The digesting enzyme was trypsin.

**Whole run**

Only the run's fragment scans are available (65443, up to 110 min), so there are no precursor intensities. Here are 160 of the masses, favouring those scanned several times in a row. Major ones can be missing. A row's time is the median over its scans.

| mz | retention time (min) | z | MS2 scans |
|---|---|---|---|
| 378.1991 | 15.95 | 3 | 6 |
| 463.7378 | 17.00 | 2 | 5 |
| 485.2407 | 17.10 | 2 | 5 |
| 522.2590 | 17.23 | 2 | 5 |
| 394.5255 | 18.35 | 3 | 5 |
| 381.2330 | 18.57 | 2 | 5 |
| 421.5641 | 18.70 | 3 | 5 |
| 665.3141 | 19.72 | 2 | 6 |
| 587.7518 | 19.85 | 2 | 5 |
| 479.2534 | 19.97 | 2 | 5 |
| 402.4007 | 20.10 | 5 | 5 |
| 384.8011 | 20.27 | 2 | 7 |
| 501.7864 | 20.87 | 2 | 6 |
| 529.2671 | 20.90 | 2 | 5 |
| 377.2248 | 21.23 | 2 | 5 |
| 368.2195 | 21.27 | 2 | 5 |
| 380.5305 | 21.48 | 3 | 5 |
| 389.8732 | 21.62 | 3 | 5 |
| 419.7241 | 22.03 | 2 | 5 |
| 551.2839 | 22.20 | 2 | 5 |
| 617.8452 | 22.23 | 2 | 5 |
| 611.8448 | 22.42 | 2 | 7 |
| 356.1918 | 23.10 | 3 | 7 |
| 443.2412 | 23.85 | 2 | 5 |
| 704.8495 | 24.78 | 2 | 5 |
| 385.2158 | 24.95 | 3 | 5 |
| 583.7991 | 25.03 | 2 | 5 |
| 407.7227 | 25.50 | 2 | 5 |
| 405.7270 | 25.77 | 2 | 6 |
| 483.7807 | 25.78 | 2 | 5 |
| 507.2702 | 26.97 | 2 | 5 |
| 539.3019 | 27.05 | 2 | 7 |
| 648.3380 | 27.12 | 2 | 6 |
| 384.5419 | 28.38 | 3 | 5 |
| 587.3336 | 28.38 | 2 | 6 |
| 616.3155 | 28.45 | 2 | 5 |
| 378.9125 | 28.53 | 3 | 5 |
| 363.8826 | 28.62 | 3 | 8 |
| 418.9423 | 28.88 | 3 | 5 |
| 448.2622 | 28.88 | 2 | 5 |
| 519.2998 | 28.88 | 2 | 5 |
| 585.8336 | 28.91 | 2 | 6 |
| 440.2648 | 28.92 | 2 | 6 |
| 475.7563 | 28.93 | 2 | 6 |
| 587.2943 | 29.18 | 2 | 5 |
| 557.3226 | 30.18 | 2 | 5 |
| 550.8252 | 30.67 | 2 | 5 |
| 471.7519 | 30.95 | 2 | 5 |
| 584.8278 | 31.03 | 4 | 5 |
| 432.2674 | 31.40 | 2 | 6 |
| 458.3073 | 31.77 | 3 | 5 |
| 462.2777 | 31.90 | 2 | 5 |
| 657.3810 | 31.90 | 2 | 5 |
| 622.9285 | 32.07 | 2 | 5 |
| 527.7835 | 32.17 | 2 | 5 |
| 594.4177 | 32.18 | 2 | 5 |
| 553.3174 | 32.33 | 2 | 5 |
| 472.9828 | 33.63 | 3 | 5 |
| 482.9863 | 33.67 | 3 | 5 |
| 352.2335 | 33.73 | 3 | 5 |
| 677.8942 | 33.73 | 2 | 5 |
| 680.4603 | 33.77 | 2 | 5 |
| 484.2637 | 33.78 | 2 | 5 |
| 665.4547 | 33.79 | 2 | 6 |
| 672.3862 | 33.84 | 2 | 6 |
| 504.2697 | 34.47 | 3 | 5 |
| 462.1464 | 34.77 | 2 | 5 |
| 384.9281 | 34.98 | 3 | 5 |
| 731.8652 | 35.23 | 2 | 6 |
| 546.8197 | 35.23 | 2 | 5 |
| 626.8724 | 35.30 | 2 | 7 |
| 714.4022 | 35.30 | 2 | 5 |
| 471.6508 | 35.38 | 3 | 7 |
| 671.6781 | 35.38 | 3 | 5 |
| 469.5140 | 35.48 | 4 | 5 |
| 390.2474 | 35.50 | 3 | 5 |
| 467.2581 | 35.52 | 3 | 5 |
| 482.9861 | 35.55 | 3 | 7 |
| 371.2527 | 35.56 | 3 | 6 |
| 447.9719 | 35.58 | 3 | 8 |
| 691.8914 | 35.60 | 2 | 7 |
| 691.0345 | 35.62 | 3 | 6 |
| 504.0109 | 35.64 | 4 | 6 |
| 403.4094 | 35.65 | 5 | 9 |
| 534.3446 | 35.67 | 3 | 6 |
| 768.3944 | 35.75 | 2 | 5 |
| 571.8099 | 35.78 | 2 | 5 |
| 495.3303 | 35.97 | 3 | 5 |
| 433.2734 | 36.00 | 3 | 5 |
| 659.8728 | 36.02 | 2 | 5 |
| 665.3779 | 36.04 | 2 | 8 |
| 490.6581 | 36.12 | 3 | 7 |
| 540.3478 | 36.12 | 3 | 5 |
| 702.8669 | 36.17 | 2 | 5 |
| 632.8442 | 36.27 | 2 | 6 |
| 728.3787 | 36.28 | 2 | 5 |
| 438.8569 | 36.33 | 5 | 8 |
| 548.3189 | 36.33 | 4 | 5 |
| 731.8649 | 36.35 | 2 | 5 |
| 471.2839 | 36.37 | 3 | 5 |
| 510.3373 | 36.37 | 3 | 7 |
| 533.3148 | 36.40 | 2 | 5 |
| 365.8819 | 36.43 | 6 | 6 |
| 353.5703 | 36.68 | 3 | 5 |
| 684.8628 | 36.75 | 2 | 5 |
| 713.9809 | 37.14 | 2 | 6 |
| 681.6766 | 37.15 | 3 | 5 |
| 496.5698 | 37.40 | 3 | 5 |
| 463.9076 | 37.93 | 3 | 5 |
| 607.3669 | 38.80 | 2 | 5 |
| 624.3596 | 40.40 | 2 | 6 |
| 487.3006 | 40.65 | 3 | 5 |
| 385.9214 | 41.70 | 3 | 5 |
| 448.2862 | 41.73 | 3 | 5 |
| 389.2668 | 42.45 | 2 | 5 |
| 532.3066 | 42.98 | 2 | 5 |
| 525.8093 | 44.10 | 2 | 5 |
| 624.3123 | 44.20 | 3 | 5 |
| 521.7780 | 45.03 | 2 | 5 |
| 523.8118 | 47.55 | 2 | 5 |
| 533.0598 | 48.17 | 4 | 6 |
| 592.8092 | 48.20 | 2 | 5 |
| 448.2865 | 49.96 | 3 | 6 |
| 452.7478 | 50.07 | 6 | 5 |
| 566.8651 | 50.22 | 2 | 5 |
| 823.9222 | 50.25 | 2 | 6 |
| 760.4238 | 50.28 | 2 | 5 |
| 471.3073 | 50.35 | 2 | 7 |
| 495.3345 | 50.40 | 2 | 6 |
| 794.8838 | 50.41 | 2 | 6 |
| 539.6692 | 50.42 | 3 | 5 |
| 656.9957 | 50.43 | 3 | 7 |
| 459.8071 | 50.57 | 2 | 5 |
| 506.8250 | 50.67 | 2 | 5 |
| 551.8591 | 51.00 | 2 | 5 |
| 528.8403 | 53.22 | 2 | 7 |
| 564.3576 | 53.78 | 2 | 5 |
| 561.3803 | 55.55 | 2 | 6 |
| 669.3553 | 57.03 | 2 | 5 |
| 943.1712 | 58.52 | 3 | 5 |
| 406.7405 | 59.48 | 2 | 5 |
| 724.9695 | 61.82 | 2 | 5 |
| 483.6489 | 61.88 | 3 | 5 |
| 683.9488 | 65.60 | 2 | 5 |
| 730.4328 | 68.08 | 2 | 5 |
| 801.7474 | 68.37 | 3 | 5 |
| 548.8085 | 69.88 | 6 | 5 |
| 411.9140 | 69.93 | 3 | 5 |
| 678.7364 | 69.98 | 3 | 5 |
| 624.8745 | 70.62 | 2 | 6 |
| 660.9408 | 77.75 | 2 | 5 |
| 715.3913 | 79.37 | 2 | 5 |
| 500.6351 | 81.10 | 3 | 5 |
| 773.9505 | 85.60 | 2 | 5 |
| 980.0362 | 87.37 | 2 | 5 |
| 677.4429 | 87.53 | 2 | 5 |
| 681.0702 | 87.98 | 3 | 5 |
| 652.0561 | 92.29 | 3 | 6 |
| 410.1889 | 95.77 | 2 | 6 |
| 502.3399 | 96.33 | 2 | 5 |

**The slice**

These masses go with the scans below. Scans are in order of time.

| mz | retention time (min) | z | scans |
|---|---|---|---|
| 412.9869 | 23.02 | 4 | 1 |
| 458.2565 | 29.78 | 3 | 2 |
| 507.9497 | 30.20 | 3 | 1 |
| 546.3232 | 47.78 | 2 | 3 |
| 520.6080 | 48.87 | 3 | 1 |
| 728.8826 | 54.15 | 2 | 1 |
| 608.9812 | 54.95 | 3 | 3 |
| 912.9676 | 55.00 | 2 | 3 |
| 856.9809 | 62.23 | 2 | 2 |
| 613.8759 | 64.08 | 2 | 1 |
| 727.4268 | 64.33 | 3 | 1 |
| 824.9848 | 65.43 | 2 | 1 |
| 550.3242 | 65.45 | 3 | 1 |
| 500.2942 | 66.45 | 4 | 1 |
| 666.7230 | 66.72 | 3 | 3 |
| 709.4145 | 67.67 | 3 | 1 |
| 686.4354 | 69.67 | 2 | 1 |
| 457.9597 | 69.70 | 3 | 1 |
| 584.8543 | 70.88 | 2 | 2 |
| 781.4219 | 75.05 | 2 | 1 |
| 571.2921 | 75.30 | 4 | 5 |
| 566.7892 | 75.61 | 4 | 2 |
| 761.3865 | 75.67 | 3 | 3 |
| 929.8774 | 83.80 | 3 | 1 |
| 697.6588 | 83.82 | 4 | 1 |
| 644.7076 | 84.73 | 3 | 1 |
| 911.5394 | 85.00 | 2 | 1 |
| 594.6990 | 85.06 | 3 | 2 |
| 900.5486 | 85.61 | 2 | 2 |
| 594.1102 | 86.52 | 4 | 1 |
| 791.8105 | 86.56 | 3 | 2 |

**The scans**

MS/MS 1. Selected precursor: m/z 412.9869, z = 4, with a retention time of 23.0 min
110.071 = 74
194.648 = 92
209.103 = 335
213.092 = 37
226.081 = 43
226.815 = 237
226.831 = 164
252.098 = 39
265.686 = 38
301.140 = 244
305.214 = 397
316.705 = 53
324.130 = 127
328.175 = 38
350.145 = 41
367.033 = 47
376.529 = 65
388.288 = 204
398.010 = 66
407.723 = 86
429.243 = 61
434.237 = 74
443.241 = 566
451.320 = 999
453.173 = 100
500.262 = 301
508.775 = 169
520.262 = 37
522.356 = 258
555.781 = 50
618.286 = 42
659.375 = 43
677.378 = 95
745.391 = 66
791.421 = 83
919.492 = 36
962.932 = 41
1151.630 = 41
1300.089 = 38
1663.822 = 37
Ion assignments:
  451.320 y1
  522.356 y2
  209.103 b2
  324.130 b3
  453.173 b4
  443.241 b5++
  500.262 b6++
  376.529 b7+++
  434.237 b5-H2O++
  555.781 b7-NH3++
  677.378 internal DEK[TMTpro]
  791.421 internal DEK[TMTpro]N
  110.071 immonium H
  305.214 cleaved tag
Top hit: AHDEK[TMTpro]NQAK[TMTpro]
Certainty: 99%

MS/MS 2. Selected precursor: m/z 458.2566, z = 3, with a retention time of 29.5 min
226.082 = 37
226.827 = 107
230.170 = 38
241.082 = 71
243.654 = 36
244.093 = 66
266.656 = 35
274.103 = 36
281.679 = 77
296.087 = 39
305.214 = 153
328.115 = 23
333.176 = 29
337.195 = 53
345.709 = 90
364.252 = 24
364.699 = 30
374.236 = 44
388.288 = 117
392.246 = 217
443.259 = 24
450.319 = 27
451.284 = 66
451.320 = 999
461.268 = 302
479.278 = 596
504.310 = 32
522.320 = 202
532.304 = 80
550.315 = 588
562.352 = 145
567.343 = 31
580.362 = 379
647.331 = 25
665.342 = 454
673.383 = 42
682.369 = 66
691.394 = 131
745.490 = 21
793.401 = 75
Ion assignments:
  451.320 y1
  580.362 y2
  392.246 b1
  479.278 b2
  550.315 b3
  665.342 b4
  793.401 b5
  562.352 y2-H2O
  281.679 y2-H2O++
  691.394 y3-NH3
  345.709 y3-H2O++
  461.268 b2-H2O
  532.304 b3-H2O
  647.331 b4-H2O
  364.252 a1
  451.284 a2
  522.320 a3
  244.093 internal DQ
  274.103 internal SAD
  305.214 cleaved tag
Top hit: [TMTpro]-SSADQEK[TMTpro]
Certainty: 99%

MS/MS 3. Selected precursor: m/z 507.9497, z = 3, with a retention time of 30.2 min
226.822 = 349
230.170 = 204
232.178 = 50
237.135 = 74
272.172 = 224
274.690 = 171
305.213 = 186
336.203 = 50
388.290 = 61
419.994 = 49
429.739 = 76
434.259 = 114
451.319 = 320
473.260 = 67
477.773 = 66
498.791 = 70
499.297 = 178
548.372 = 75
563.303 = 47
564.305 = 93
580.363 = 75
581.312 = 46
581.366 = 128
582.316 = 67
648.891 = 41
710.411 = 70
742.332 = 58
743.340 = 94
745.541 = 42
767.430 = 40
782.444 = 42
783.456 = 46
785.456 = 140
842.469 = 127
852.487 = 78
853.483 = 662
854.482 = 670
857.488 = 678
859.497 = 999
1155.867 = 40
Ion assignments:
  451.319 y1
  548.372 y2
  274.690 y2++
  237.135 b2
  336.203 b3
  473.260 b4
  305.213 cleaved tag
Top hit: VHVHVEEGSPK[TMTpro]
Certainty: 75%

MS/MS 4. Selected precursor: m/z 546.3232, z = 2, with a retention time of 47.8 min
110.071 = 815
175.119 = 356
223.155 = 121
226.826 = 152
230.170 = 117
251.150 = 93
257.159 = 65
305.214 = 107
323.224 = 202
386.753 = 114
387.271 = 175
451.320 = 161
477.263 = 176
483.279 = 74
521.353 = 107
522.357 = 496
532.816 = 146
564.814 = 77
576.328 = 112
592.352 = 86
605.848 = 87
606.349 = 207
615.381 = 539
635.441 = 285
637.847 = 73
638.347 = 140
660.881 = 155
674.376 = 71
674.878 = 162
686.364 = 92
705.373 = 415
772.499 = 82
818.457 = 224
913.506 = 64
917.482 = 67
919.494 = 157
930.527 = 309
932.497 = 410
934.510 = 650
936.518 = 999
Ion assignments:
  175.119 y1
  387.271 y3
  615.381 y5
  477.263 b2
  576.328 b3
  705.373 b4
  818.457 b5
  257.159 y2-NH3
  305.214 cleaved tag
Top hit: [TMTpro]-GDVELVR
Certainty: 95%

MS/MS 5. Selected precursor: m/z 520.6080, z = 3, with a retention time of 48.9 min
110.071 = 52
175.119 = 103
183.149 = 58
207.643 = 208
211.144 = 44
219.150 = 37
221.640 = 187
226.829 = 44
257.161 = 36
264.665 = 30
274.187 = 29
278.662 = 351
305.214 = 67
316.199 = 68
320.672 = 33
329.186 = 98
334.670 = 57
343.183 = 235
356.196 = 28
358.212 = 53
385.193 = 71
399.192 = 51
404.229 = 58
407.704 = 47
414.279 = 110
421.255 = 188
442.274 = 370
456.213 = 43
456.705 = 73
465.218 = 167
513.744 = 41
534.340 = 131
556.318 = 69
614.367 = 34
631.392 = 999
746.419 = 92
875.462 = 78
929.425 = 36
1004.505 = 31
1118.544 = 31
Ion assignments:
  175.119 y1
  274.187 y2
  421.255 y3
  534.340 y4
  631.392 y5
  316.199 y5++
  746.419 y6
  875.462 y7
  1004.505 y8
  1118.544 y9
  442.274 b1
  221.640 b1++
  556.318 b2
  278.662 b2++
  343.183 b3++
  407.704 b4++
  929.425 b5
  465.218 b5++
  513.744 b6++
  257.161 y2-NH3
  404.229 y3-NH3
  614.367 y5-NH3
  334.670 b3-NH3++
  399.192 b4-NH3++
  456.213 b5-H2O++
  456.705 b5-NH3++
  414.279 a1
  183.149 internal PI-CO
  211.144 internal PI
  358.212 internal PIF
  110.071 immonium H
  305.214 cleaved tag
Top hit: [TMTpro]-HNEEDPIFVR
Certainty: 99%

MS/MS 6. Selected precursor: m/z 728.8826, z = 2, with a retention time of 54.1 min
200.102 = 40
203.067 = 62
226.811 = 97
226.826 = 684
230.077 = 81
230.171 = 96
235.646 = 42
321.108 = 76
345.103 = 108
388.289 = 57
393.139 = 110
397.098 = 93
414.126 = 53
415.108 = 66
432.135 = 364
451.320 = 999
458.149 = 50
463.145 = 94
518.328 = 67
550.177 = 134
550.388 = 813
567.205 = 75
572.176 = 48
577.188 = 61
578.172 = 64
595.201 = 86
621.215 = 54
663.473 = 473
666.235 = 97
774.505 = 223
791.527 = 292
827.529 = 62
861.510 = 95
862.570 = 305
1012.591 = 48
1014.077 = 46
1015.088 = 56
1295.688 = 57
Ion assignments:
  451.320 y1
  550.388 y2
  663.473 y3
  791.527 y4
  862.570 y5
  203.067 b2
  432.135 b4
  595.201 b5
  666.235 b6
  774.505 y4-NH3
  414.126 b4-H2O
  415.108 b4-NH3
  577.188 b5-H2O
  578.172 b5-NH3
  567.205 a5
  200.102 internal AQ
  230.077 internal DN
  345.103 internal DND
  393.139 internal NDY
Top hit: SDNDYAQLVK[TMTpro]
Certainty: 99%

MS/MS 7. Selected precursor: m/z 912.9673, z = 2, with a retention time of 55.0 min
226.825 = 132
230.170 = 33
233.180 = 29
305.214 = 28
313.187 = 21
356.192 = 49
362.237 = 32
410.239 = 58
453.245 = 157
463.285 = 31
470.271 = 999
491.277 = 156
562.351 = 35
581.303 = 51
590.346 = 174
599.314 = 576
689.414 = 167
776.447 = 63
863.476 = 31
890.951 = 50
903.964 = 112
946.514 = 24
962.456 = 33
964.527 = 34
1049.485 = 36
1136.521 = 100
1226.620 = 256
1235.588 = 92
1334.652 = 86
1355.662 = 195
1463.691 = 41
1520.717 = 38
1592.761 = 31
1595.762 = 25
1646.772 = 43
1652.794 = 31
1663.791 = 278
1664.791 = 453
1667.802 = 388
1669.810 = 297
Ion assignments:
  470.271 y4
  599.314 y5
  962.456 y8
  1049.485 y9
  1136.521 y10
  1235.588 y11
  1334.652 y12
  1463.691 y13
  362.237 b1
  491.277 b2
  590.346 b3
  689.414 b4
  776.447 b5
  863.476 b6
  964.527 b7
  1226.620 b9
  1355.662 b10
  356.192 y3-NH3
  453.245 y4-NH3
  581.303 y5-H2O
  946.514 b7-H2O
  463.285 a2
  562.351 a3
  903.964 prec-H2O++
  305.214 cleaved tag
Top hit: [TMTpro]-GEVVSSTFDEPPTR
Certainty: 99%

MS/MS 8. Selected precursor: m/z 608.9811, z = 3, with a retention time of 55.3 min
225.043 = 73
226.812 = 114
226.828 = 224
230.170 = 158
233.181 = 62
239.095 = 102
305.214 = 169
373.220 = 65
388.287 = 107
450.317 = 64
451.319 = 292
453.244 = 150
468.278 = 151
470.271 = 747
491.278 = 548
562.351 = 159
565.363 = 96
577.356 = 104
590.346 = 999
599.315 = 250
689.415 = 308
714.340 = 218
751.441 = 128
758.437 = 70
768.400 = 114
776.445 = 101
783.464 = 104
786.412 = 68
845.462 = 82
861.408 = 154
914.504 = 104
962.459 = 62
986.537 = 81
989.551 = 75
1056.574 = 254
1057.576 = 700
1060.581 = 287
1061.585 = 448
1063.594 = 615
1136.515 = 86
Same neutral mass as scan 7, at another charge and at about the same time. The peaks in common include scan 7's b2, b3, b4, b5, y4, y5, y8 and y10.
Ion assignments:
  373.220 y3
  470.271 y4
  599.315 y5
  714.340 y6
  861.408 y7
  962.459 y8
  1136.515 y10
  491.278 b2
  590.346 b3
  689.415 b4
  776.445 b5
  453.244 y4-NH3
  758.437 b5-H2O
  845.462 b6-H2O
  562.351 a3
  305.214 cleaved tag
Top hit: [TMTpro]-GEVVSSTFDEPPTR
Certainty: 99%

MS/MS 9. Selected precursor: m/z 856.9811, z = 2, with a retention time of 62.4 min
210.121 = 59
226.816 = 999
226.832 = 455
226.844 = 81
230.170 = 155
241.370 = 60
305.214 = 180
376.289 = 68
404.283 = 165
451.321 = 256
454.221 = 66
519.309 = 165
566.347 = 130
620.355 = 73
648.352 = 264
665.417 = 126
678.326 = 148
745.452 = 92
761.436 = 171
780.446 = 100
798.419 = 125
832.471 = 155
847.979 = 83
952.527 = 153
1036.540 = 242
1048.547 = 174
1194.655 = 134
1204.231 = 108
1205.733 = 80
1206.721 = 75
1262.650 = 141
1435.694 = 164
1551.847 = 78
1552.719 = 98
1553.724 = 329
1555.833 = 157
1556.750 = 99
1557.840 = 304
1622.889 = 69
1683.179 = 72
Ion assignments:
  451.321 y1
  566.347 y2
  665.417 y3
  780.446 y4
  952.527 y6
  1194.655 y8
  404.283 b1
  519.309 b2
  648.352 b3
  761.436 b4
  832.471 b5
  1048.547 b7
  1262.650 b9
  376.289 a1
  620.355 a3
  847.979 prec-H2O++
  305.214 cleaved tag
Top hit: [TMTpro]-VDEIATDVDK[TMTpro]
Certainty: 99%

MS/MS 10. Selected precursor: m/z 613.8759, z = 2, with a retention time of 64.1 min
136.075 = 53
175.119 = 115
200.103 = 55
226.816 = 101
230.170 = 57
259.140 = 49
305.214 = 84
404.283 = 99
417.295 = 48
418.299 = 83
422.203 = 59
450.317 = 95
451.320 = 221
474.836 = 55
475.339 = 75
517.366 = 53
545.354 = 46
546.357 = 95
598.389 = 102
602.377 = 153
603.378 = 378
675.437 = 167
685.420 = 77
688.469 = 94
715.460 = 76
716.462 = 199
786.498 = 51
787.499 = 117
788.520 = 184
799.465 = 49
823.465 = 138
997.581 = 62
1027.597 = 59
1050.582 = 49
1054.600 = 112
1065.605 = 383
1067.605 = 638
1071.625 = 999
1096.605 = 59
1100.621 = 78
Ion assignments:
  175.119 y1
  823.465 y7
  404.283 b1
  517.366 b2
  675.437 b4
  788.520 b5
  259.140 y2-NH3
  422.203 y3-NH3
  136.075 immonium Y
  305.214 cleaved tag
Top hit: [TMTpro]-VLTGIYTR
Certainty: 99%
Probably co-isolated: [TMTpro]-LQGIAQQNSFK[TMTpro] [z=3] - y1 451.320, b2 546.357, y2 598.389, b3 603.378, y3 685.420, b4 716.462, b5 787.499, y4 799.465

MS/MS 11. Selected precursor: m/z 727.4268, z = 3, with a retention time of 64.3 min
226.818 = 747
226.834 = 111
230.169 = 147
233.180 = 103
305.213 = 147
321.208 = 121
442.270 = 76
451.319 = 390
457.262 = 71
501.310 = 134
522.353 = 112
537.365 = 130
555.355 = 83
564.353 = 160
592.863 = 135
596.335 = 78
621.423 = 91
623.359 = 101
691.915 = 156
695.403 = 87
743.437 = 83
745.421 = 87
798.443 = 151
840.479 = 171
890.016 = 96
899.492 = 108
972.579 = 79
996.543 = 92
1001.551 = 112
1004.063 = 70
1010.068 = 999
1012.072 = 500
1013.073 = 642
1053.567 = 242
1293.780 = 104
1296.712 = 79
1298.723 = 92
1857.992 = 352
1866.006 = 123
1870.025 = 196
Ion assignments:
  501.310 y4
  798.443 y7
  899.492 y8
  996.543 y9
  1053.567 y10
  743.437 y11++
  596.335 b3
  695.403 b4
  564.353 b5++
  592.863 b6++
  691.915 b8++
  840.479 b11++
  890.016 b12++
  555.355 b5-H2O++
  305.213 cleaved tag
Top hit: [TMTpro]-GSFVK[TMTpro]GPTPAEVLNR
Certainty: 99%

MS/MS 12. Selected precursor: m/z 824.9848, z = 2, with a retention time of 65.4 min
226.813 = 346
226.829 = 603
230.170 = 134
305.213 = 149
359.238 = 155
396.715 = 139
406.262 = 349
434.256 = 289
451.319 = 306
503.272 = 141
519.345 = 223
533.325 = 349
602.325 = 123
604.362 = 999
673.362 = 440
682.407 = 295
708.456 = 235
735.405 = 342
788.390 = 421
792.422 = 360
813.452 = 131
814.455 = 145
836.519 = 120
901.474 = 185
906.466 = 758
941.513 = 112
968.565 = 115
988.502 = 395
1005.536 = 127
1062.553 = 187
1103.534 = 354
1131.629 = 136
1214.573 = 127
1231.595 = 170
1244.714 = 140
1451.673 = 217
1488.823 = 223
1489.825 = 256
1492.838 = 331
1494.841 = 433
Ion assignments:
  451.319 y1
  708.456 y4
  836.519 y5
  406.262 b1
  519.345 b2
  682.407 b3
  813.452 b4
  941.513 b5
  305.213 cleaved tag
Top hit: [TMTpro]-TLYMQGSLK[TMTpro]
Certainty: 99%

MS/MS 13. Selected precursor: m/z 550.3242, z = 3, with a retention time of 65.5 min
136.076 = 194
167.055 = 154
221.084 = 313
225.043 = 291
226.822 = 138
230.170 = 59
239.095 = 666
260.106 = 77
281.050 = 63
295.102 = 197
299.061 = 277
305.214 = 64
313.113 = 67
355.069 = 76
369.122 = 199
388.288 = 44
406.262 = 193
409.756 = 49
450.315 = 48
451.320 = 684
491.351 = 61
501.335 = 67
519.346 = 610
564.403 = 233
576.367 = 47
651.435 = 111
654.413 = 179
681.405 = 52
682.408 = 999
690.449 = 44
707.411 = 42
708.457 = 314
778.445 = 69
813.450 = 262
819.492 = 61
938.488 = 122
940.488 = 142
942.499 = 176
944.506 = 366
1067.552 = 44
The same neutral mass as scan 12, in a different charge state and at about the same time. The peaks in common include scan 12's b1, b2, b3, b4, y1 and y4.
Ion assignments:
  451.320 y1
  564.403 y2
  651.435 y3
  708.457 y4
  406.262 b1
  519.346 b2
  682.408 b3
  813.450 b4
  690.449 y4-H2O
  819.492 y5-NH3
  409.756 y5-H2O++
  501.335 b2-H2O
  1067.552 b7-H2O
  491.351 a2
  654.413 a3
  260.106 internal MQ
  136.076 immonium Y
  305.214 cleaved tag
Top hit: [TMTpro]-TLYMQGSLK[TMTpro]
Certainty: 99%

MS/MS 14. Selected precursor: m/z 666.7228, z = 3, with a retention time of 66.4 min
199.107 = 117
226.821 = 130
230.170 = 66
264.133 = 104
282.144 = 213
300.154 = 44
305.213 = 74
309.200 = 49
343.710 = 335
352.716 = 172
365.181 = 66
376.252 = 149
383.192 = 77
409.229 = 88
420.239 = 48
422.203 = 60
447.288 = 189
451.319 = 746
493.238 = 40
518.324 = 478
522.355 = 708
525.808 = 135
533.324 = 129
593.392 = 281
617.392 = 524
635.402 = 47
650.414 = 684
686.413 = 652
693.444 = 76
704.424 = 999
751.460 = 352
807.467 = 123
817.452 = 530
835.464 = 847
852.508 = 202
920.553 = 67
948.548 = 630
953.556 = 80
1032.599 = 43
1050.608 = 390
Ion assignments:
  451.319 y1
  522.355 y2
  593.392 y3
  650.414 y4
  751.460 y5
  852.508 y6
  953.556 y7
  1050.608 y8
  525.808 y8++
  376.252 b1
  447.288 b2
  518.324 b3
  617.392 b4
  704.424 b5
  835.464 b6
  948.548 b7
  1032.599 y8-H2O
  686.413 b5-H2O
  817.452 b6-H2O
  807.467 a6
  920.553 a7
  199.107 internal PT
  282.144 internal PTT-H2O
  300.154 internal PTT
  305.213 cleaved tag
Top hit: [TMTpro]-AAAVSMIPTTTGAAK[TMTpro]
Certainty: 99%

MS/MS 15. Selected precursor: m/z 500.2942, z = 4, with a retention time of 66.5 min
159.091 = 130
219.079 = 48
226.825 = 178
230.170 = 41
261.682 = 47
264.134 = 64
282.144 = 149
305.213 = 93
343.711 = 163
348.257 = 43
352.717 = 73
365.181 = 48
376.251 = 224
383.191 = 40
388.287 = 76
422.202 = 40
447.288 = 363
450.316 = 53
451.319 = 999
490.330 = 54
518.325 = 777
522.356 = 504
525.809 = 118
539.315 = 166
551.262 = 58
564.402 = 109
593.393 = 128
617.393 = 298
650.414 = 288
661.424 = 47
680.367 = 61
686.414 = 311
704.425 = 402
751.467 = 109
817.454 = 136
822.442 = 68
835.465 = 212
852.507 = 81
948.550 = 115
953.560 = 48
Same neutral mass as scan 14, in a different charge state and at about the same time. The peaks in common include scan 14's y1, y2, y3, y4, y5, y6, y7 and y8++.
Ion assignments:
  451.319 y1
  522.356 y2
  261.682 y2++
  593.393 y3
  650.414 y4
  751.467 y5
  852.507 y6
  953.560 y7
  525.809 y8++
  376.251 b1
  447.288 b2
  518.325 b3
  617.393 b4
  704.425 b5
  835.465 b6
  948.550 b7
  686.414 b5-H2O
  817.454 b6-H2O
  348.257 a1
  490.330 a3
  219.079 internal SM
  305.213 cleaved tag
Top hit: [TMTpro]-AAAVSMIPTTTGAAK[TMTpro]
Certainty: 99%

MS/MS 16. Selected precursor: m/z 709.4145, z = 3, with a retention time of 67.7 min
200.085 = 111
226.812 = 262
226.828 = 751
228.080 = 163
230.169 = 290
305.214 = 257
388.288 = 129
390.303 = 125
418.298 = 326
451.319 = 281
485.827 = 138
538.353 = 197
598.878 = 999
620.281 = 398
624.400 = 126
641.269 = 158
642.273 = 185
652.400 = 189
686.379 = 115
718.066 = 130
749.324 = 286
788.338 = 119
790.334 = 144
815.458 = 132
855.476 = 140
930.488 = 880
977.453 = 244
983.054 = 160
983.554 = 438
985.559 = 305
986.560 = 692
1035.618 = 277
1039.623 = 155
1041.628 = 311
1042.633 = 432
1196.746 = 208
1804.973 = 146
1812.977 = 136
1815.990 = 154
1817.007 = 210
Ion assignments:
  451.319 y1
  538.353 y2
  485.827 y3++
  1196.746 y5
  598.878 y5++
  418.298 b1
  652.400 b3
  815.458 b4
  930.488 b5
  390.303 a1
  624.400 a3
  305.214 cleaved tag
Top hit: [TMTpro]-LSFYDPEK[TMTpro]SK[TMTpro]
Certainty: 99%

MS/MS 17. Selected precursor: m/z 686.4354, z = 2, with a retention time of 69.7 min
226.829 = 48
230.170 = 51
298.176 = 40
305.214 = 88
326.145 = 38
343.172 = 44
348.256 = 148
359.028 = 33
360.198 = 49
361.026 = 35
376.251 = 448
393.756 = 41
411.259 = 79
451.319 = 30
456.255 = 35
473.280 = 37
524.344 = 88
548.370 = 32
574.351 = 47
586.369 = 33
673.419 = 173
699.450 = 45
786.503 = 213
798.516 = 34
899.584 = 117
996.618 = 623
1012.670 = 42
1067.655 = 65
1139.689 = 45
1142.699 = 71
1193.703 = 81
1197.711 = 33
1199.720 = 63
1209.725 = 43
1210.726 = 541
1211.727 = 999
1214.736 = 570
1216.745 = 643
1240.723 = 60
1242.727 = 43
Ion assignments:
  360.198 y3
  473.280 y4
  586.369 y5
  699.450 y6
  798.516 y7
  996.618 y9
  376.251 b1
  574.351 b3
  673.419 b4
  786.503 b5
  899.584 b6
  1012.670 b7
  343.172 y3-NH3
  456.255 y4-NH3
  348.256 a1
  298.176 internal PTV
  411.259 internal PTVL
  524.344 internal PTVLI
  305.214 cleaved tag
Top hit: [TMTpro]-APTVLIIGQR
Certainty: 99%

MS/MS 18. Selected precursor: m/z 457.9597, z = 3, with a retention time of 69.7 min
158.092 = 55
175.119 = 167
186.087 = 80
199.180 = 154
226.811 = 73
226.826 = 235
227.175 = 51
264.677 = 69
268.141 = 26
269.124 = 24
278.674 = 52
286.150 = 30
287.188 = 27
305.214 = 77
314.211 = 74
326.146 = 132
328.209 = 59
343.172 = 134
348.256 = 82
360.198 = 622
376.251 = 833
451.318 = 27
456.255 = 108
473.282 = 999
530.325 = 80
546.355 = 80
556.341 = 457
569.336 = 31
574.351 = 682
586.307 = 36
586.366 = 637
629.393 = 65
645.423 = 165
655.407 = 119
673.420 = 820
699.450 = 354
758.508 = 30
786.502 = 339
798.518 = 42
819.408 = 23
The same neutral mass as scan 17, at another charge and at about the same time. Shared peaks include scan 17's b3, b4, b5, y3, y4, y5, y6 and y7.
Ion assignments:
  175.119 y1
  360.198 y3
  473.282 y4
  586.366 y5
  699.450 y6
  798.518 y7
  376.251 b1
  574.351 b3
  673.420 b4
  786.502 b5
  158.092 y1-NH3
  286.150 y2-NH3
  343.172 y3-NH3
  456.255 y4-NH3
  569.336 y5-NH3
  556.341 b3-H2O
  655.407 b4-H2O
  348.256 a1
  546.355 a3
  645.423 a4
  758.508 a5
  186.087 internal GQ
  199.180 internal LI-CO
  227.175 internal LI
  305.214 cleaved tag
Top hit: [TMTpro]-APTVLIIGQR
Certainty: 99%

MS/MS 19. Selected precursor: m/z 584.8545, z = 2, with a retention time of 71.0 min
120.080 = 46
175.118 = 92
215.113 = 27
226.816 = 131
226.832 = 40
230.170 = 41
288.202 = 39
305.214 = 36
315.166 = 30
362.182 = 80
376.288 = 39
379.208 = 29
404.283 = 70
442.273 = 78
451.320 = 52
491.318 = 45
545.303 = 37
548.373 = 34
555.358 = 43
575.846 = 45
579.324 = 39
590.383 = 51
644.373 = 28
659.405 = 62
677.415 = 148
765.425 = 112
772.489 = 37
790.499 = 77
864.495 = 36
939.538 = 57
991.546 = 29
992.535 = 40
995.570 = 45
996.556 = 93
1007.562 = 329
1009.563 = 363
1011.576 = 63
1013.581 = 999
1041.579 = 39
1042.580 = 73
Ion assignments:
  175.118 y1
  379.208 y3
  579.324 y5
  765.425 y7
  404.283 b1
  491.318 b2
  590.383 b3
  677.415 b4
  790.499 b5
  215.113 y2-NH3
  362.182 y3-NH3
  659.405 b4-H2O
  772.489 b5-H2O
  376.288 a1
  575.846 prec-H2O++
  120.080 immonium F
  305.214 cleaved tag
Top hit: [TMTpro]-VSVSIFGR
Certainty: 99%

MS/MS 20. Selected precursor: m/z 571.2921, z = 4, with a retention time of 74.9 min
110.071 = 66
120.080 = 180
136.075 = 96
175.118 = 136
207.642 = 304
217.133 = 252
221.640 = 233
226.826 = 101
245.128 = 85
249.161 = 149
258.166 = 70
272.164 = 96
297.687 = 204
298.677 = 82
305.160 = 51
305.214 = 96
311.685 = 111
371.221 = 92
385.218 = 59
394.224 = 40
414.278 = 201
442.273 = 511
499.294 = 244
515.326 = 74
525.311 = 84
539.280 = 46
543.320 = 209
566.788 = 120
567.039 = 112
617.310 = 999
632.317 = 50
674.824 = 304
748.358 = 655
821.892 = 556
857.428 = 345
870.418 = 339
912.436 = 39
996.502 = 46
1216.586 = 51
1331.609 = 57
Ion assignments:
  175.118 y1
  632.317 y4
  857.428 y6
  617.310 y9++
  674.824 y10++
  748.358 y11++
  821.892 y12++
  870.418 y13++
  442.273 b1
  221.640 b1++
  543.320 b2
  272.164 b2++
  394.224 b4++
  305.160 y2-NH3
  996.502 y7-NH3
  1216.586 y9-NH3
  1331.609 y10-NH3
  912.436 y14-NH3++
  525.311 b2-H2O
  311.685 b3-H2O++
  385.218 b4-H2O++
  414.278 a1
  515.326 a2
  566.788 prec-H2O++++
  567.039 prec-NH3++++
  217.133 internal PF-CO
  245.128 internal PF
  110.071 immonium H
  120.080 immonium F
  136.075 immonium Y
  305.214 cleaved tag
Top hit: [TMTpro]-HTPFFN[Deamidated]GYRPQFYFR
Certainty: 99%

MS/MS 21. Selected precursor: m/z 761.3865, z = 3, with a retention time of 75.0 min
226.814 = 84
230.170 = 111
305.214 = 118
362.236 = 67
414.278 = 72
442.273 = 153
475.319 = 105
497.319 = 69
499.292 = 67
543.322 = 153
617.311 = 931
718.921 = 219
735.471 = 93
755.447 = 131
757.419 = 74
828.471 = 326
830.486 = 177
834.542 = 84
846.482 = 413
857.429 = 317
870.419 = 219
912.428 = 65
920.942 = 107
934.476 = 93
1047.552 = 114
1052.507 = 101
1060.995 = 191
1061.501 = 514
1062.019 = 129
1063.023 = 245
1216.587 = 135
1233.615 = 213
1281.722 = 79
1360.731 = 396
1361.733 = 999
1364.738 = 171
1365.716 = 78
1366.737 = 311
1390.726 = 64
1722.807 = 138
The same neutral mass as scan 20, at another charge and at about the same time. Shared peaks include scan 20's b1, b2, y6, y9++ and y13++.
Ion assignments:
  857.429 y6
  1233.615 y9
  617.311 y9++
  870.419 y13++
  920.942 y14++
  442.273 b1
  543.322 b2
  1216.587 y9-NH3
  1722.807 y13-NH3
  912.428 y14-NH3++
  414.278 a1
  305.214 cleaved tag
Top hit: [TMTpro]-HTPFFN[Deamidated]GYRPQFYFR
Certainty: 85%

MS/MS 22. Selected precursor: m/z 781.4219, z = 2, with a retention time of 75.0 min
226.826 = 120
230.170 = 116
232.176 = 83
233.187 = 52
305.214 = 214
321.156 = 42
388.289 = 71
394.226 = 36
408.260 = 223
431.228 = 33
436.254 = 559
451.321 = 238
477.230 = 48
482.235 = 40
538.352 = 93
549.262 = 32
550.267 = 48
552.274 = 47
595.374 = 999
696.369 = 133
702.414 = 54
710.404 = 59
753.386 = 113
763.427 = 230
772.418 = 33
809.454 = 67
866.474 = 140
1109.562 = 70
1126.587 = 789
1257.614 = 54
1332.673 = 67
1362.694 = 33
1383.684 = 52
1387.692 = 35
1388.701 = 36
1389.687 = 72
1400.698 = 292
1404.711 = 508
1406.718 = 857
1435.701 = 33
Ion assignments:
  482.235 y4
  753.386 y7
  1126.587 y10
  436.254 b1
  696.369 b3
  809.454 b4
  866.474 b5
  321.156 y2-NH3
  1109.562 y10-NH3
  408.260 a1
  772.418 prec-H2O++
  431.228 internal PYIG
  305.214 cleaved tag
Top hit: [TMTpro]-MPYIGLTGSYR
Certainty: 99%

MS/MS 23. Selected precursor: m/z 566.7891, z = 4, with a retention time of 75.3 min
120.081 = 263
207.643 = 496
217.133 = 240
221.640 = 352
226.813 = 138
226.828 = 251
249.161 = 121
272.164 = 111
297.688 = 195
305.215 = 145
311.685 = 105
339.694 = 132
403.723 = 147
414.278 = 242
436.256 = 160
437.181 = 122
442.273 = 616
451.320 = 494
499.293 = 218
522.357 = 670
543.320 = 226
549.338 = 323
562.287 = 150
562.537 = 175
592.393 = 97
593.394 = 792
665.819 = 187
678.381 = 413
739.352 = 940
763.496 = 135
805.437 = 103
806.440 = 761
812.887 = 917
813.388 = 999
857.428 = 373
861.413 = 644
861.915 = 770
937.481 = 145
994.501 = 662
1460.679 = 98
Ion assignments:
  857.428 y6
  665.819 y10++
  739.352 y11++
  812.887 y12++
  861.413 y13++
  442.273 b1
  221.640 b1++
  543.320 b2
  272.164 b2++
  1460.679 y11-NH3
  311.685 b3-H2O++
  414.278 a1
  562.287 prec-H2O++++
  562.537 prec-NH3++++
  120.081 immonium F
  305.215 cleaved tag
  813.388 y12++ isotope
  861.915 y13++ isotope
Top hit: [TMTpro]-HTPFFN[Ammonia-loss]GYRPQFYFR
Certainty: 35%

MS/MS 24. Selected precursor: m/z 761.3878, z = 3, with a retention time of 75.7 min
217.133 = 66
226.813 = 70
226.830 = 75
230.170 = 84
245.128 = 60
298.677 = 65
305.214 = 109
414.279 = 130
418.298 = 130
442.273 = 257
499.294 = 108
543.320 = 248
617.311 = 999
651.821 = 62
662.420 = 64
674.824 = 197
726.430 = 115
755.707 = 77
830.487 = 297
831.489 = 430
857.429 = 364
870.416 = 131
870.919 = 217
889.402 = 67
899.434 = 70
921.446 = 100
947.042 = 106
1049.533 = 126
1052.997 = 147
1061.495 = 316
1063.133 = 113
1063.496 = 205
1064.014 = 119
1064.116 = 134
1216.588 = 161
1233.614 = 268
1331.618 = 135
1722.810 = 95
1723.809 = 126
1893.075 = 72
Same neutral mass as scan 20, at another charge. The peaks in common include scan 20's b1, b2, y6, y9++, y10++ and y13++.
Ion assignments:
  857.429 y6
  1233.614 y9
  617.311 y9++
  674.824 y10++
  870.416 y13++
  442.273 b1
  543.320 b2
  1049.533 b6
  1216.588 y9-NH3
  1331.618 y10-NH3
  1722.810 y13-NH3
  414.279 a1
  755.707 prec-NH3+++
  217.133 internal PF-CO
  245.128 internal PF
  305.214 cleaved tag
  870.919 y13++ isotope
  1723.809 y13-NH3 isotope
Top hit: [TMTpro]-HTPFFN[Deamidated]GYRPQFYFR
Certainty: 85%

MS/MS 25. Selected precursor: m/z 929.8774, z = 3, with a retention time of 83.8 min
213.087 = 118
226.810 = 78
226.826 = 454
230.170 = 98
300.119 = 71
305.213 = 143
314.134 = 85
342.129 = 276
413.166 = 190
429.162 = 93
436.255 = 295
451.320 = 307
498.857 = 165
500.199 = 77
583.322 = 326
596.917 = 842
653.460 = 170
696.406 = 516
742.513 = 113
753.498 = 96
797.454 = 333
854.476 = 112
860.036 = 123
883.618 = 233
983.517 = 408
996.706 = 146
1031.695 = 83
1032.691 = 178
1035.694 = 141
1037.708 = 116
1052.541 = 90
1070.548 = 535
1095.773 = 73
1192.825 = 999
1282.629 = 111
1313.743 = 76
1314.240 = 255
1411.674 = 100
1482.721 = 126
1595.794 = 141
Ion assignments:
  451.320 y1
  883.618 y2
  996.706 y3
  498.857 y3++
  1095.773 y4
  1192.825 y5
  596.917 y5++
  653.460 y6++
  753.498 y8++
  436.255 b1
  583.322 b2
  696.406 b3
  797.454 b4
  854.476 b5
  983.517 b6
  1070.548 b7
  1282.629 b9
  1411.674 b10
  1482.721 b11
  1595.794 b12
  1052.541 b7-H2O
  213.087 internal PD
  300.119 internal SPD
  314.134 internal ESP
  342.129 internal PDE
  413.166 internal PDEA
  429.162 internal ESPD
  742.513 internal PVLK[TMTpro]
  305.213 cleaved tag
Top hit: [TMTpro]-MFITGESPDEALPVLK[TMTpro]K[TMTpro]
Certainty: 99%

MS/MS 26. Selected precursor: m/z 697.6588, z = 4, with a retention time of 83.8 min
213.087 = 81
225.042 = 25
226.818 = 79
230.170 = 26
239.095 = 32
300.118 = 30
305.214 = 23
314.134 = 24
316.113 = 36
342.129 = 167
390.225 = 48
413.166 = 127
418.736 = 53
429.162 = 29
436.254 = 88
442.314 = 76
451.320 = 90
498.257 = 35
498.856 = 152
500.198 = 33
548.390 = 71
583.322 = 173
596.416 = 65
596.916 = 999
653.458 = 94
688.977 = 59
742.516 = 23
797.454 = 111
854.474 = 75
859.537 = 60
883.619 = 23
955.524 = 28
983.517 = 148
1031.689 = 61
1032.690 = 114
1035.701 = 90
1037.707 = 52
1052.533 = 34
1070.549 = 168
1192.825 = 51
The same neutral mass as scan 25, in a different charge state and at about the same time. Shared peaks include scan 25's b6, b7, y1, y2, y3++, y5, y5++ and y6++.
Ion assignments:
  451.320 y1
  883.619 y2
  442.314 y2++
  498.856 y3++
  548.390 y4++
  1192.825 y5
  596.916 y5++
  653.458 y6++
  688.977 y7++
  859.537 y10++
  436.254 b1
  583.322 b2
  797.454 b4
  854.474 b5
  983.517 b6
  1070.549 b7
  1052.533 b7-H2O
  955.524 a6
  213.087 internal PD
  300.118 internal SPD
  314.134 internal ESP
  316.113 internal DEA
  342.129 internal PDE
  413.166 internal PDEA
  429.162 internal ESPD
  742.516 internal PVLK[TMTpro]
  305.214 cleaved tag
Top hit: [TMTpro]-MFITGESPDEALPVLK[TMTpro]K[TMTpro]
Certainty: 99%

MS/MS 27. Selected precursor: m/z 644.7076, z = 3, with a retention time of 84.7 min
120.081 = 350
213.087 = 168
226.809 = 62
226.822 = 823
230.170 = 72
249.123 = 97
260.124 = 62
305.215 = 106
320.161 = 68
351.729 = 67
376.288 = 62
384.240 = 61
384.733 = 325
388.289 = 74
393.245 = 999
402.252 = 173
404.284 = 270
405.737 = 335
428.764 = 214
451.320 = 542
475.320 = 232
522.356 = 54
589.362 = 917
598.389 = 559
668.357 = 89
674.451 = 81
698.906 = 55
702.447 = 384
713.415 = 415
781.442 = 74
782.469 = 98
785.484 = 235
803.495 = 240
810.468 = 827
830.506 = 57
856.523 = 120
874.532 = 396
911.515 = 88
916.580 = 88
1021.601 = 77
Ion assignments:
  451.320 y1
  598.389 y2
  713.415 y3
  810.468 y4
  405.737 y4++
  911.515 y5
  404.284 b1
  475.320 b2
  589.362 b3
  702.447 b4
  803.495 b5
  874.532 b6
  1021.601 b7
  785.484 b5-H2O
  856.523 b6-H2O
  376.288 a1
  674.451 a4
  213.087 internal PD
  249.123 internal FT
  320.161 internal TAF
  120.081 immonium F
  305.215 cleaved tag
Top hit: [TMTpro]-VANLTAFTPDFK[TMTpro]
Certainty: 99%

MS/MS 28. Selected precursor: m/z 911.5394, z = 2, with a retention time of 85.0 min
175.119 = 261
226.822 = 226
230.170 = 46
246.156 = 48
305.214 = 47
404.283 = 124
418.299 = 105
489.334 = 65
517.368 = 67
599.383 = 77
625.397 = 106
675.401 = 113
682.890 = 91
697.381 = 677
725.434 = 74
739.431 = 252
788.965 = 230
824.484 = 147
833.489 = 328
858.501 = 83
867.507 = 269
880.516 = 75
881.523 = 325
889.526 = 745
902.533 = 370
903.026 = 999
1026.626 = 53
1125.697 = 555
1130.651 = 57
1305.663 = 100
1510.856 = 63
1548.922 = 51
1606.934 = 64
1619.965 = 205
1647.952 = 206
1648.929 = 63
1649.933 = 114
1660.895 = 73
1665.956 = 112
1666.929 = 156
Ion assignments:
  175.119 y1
  246.156 y2
  1026.626 y10
  1125.697 y11
  418.299 b1
  489.334 b2
  697.381 b4
  1647.952 b14
  1619.965 a14
  902.533 prec-H2O++
  903.026 prec-NH3++
  305.214 cleaved tag
Top hit: [TMTpro]-LAADVTGVPTLLVAR + a sodium ion in place of a proton (+21.982 Da) (site open)
Certainty: 40%

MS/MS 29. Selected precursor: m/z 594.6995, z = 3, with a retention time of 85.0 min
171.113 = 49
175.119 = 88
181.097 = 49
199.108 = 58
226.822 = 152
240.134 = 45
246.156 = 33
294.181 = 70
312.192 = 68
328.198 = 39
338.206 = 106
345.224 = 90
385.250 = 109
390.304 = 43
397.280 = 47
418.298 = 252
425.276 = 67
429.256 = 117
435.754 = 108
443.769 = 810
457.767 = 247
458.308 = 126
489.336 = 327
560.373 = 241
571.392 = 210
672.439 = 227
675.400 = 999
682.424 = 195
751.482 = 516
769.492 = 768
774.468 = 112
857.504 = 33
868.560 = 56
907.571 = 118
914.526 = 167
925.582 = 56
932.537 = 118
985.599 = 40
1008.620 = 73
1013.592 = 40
Ion assignments:
  175.119 y1
  246.156 y2
  345.224 y3
  458.308 y4
  571.392 y5
  672.439 y6
  769.492 y7
  385.250 y7++
  868.560 y8
  925.582 y9
  1008.620 y10
  418.298 b1
  489.336 b2
  560.373 b3
  675.400 b4
  774.468 b5
  857.504 b6
  914.526 b7
  1013.592 b8
  328.198 y3-NH3
  751.482 y7-H2O
  907.571 y9-H2O
  390.304 a1
  985.599 a8
  171.113 internal VA
  181.097 internal PT-H2O
  199.108 internal PT
  240.134 internal VT[Dehydrated]G
  294.181 internal PTL-H2O
  312.192 internal PTL
  397.280 internal LLVA
  425.276 internal PTLL
Top hit: [TMTpro]-LAADVT[Dehydrated]GVPTLLVAR
Certainty: 90%

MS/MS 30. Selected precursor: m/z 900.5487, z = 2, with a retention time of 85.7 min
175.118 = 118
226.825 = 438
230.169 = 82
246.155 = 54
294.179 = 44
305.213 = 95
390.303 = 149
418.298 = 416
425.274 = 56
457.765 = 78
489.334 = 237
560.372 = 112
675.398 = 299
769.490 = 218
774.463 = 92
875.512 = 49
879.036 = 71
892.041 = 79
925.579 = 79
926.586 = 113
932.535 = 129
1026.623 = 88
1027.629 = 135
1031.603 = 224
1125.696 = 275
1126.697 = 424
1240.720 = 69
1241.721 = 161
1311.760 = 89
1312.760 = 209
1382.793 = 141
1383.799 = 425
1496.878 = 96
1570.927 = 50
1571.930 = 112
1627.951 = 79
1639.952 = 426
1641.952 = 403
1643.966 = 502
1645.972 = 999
Against scan 29, the neutral mass is about 18.01 Da heavier. Recurring here: scan 29's b2, b3, b4, b5, y1, y2, y7 and y9. Shifted by that mass: scan 29's b6 to 875.512, b7 to 932.535, b8 to 1031.603, y10 to 1026.623.
Ion assignments:
  175.118 y1
  246.155 y2
  769.490 y7
  925.579 y9
  1026.623 y10
  1125.696 y11
  1240.720 y12
  1311.760 y13
  1382.793 y14
  418.298 b1
  489.334 b2
  560.372 b3
  675.398 b4
  774.463 b5
  875.512 b6
  932.535 b7
  1031.603 b8
  390.303 a1
  892.041 prec-NH3++
  425.274 internal PTLL
  305.213 cleaved tag
Top hit: [TMTpro]-LAADVTGVPTLLVAR
Certainty: 99%

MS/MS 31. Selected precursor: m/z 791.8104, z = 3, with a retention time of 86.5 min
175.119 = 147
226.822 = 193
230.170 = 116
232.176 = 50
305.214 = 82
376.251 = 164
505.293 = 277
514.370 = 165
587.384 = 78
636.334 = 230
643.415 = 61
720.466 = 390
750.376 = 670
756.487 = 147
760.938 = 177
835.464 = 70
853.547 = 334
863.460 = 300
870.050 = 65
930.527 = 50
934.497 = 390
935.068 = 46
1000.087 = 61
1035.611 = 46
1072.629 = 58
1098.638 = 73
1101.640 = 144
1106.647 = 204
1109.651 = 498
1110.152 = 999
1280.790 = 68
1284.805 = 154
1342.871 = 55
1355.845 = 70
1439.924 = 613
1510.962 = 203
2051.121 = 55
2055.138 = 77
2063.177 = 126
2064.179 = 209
Ion assignments:
  175.119 y1
  514.370 y4
  643.415 y5
  853.547 y7
  1342.871 y9
  1439.924 y10
  720.466 y10++
  1510.962 y11
  935.068 y14++
  376.251 b1
  505.293 b2
  636.334 b3
  750.376 b4
  863.460 b5
  934.497 b6
  760.938 b9++
  930.527 b12++
  835.464 a5
  587.384 internal PGK[TMTpro]
  305.214 cleaved tag
Top hit: [TMTpro]-AEMNIAPGK[TMTpro]PLELLLR
Certainty: 99%

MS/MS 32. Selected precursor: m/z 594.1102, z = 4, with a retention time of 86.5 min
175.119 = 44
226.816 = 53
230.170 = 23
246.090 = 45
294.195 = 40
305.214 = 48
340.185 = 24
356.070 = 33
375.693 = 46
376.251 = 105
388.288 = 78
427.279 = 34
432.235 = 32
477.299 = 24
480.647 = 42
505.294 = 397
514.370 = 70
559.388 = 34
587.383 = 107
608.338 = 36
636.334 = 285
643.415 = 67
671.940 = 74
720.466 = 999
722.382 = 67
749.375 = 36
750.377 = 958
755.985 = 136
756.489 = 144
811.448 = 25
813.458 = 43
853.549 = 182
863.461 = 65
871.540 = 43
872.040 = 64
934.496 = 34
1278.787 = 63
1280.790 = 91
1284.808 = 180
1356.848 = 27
The same neutral mass as scan 31, at another charge and at about the same time. The peaks in common include scan 31's b4, b5, b6, y1, y4, y5, y7 and y10++.
Ion assignments:
  175.119 y1
  514.370 y4
  643.415 y5
  853.549 y7
  427.279 y7++
  671.940 y9++
  720.466 y10++
  480.647 y10+++
  755.985 y11++
  376.251 b1
  505.294 b2
  636.334 b3
  750.377 b4
  863.461 b5
  934.496 b6
  477.299 a2
  608.338 a3
  722.382 a4
  246.090 internal MN
  340.185 internal PLE
  587.383 internal PGK[TMTpro]
  305.214 cleaved tag
  756.489 y11++ isotope
Top hit: [TMTpro]-AEMNIAPGK[TMTpro]PLELLLR
Certainty: 99%

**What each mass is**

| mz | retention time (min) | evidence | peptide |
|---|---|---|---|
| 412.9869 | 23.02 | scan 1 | AHDEK[TMTpro]NQAK[TMTpro] |
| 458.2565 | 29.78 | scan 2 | [TMTpro]-SSADQEK[TMTpro] |
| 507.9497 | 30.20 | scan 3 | VHVHVEEGSPK[TMTpro] (uncertain) |
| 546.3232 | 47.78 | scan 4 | [TMTpro]-GDVELVR |
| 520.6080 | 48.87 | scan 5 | [TMTpro]-HNEEDPIFVR |
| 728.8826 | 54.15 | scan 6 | SDNDYAQLVK[TMTpro] |
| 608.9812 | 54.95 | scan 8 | [TMTpro]-GEVVSSTFDEPPTR |
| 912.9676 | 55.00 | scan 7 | [TMTpro]-GEVVSSTFDEPPTR |
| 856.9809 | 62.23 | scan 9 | [TMTpro]-VDEIATDVDK[TMTpro] |
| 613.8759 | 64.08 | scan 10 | [TMTpro]-VLTGIYTR |
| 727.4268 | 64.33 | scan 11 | [TMTpro]-GSFVK[TMTpro]GPTPAEVLNR |
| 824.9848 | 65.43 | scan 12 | [TMTpro]-TLYMQGSLK[TMTpro] |
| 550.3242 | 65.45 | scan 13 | [TMTpro]-TLYMQGSLK[TMTpro] |
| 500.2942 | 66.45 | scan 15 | [TMTpro]-AAAVSMIPTTTGAAK[TMTpro] |
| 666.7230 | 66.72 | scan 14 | [TMTpro]-AAAVSMIPTTTGAAK[TMTpro] |
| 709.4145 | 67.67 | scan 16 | [TMTpro]-LSFYDPEK[TMTpro]SK[TMTpro] |
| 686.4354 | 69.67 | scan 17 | [TMTpro]-APTVLIIGQR |
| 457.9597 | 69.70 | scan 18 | [TMTpro]-APTVLIIGQR |
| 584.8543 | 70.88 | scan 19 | [TMTpro]-VSVSIFGR |
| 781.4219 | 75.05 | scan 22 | [TMTpro]-MPYIGLTGSYR |
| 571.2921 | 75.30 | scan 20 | [TMTpro]-HTPFFN[Deamidated]GYRPQFYFR |
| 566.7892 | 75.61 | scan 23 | [TMTpro]-HTPFFN[Ammonia-loss]GYRPQFYFR (only a guess) |
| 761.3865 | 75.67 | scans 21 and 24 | [TMTpro]-HTPFFN[Deamidated]GYRPQFYFR |
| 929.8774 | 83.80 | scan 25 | [TMTpro]-MFITGESPDEALPVLK[TMTpro]K[TMTpro] |
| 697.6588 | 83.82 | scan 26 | [TMTpro]-MFITGESPDEALPVLK[TMTpro]K[TMTpro] |
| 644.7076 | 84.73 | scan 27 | [TMTpro]-VANLTAFTPDFK[TMTpro] |
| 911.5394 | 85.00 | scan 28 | [TMTpro]-LAADVTGVPTLLVAR, carrying a sodium ion in place of a proton (+21.982 Da) at an undetermined site (only a guess) |
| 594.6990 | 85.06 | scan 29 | [TMTpro]-LAADVT[Dehydrated]GVPTLLVAR |
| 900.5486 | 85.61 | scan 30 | [TMTpro]-LAADVTGVPTLLVAR |
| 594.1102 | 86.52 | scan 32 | [TMTpro]-AEMNIAPGK[TMTpro]PLELLLR |
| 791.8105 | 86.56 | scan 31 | [TMTpro]-AEMNIAPGK[TMTpro]PLELLLR |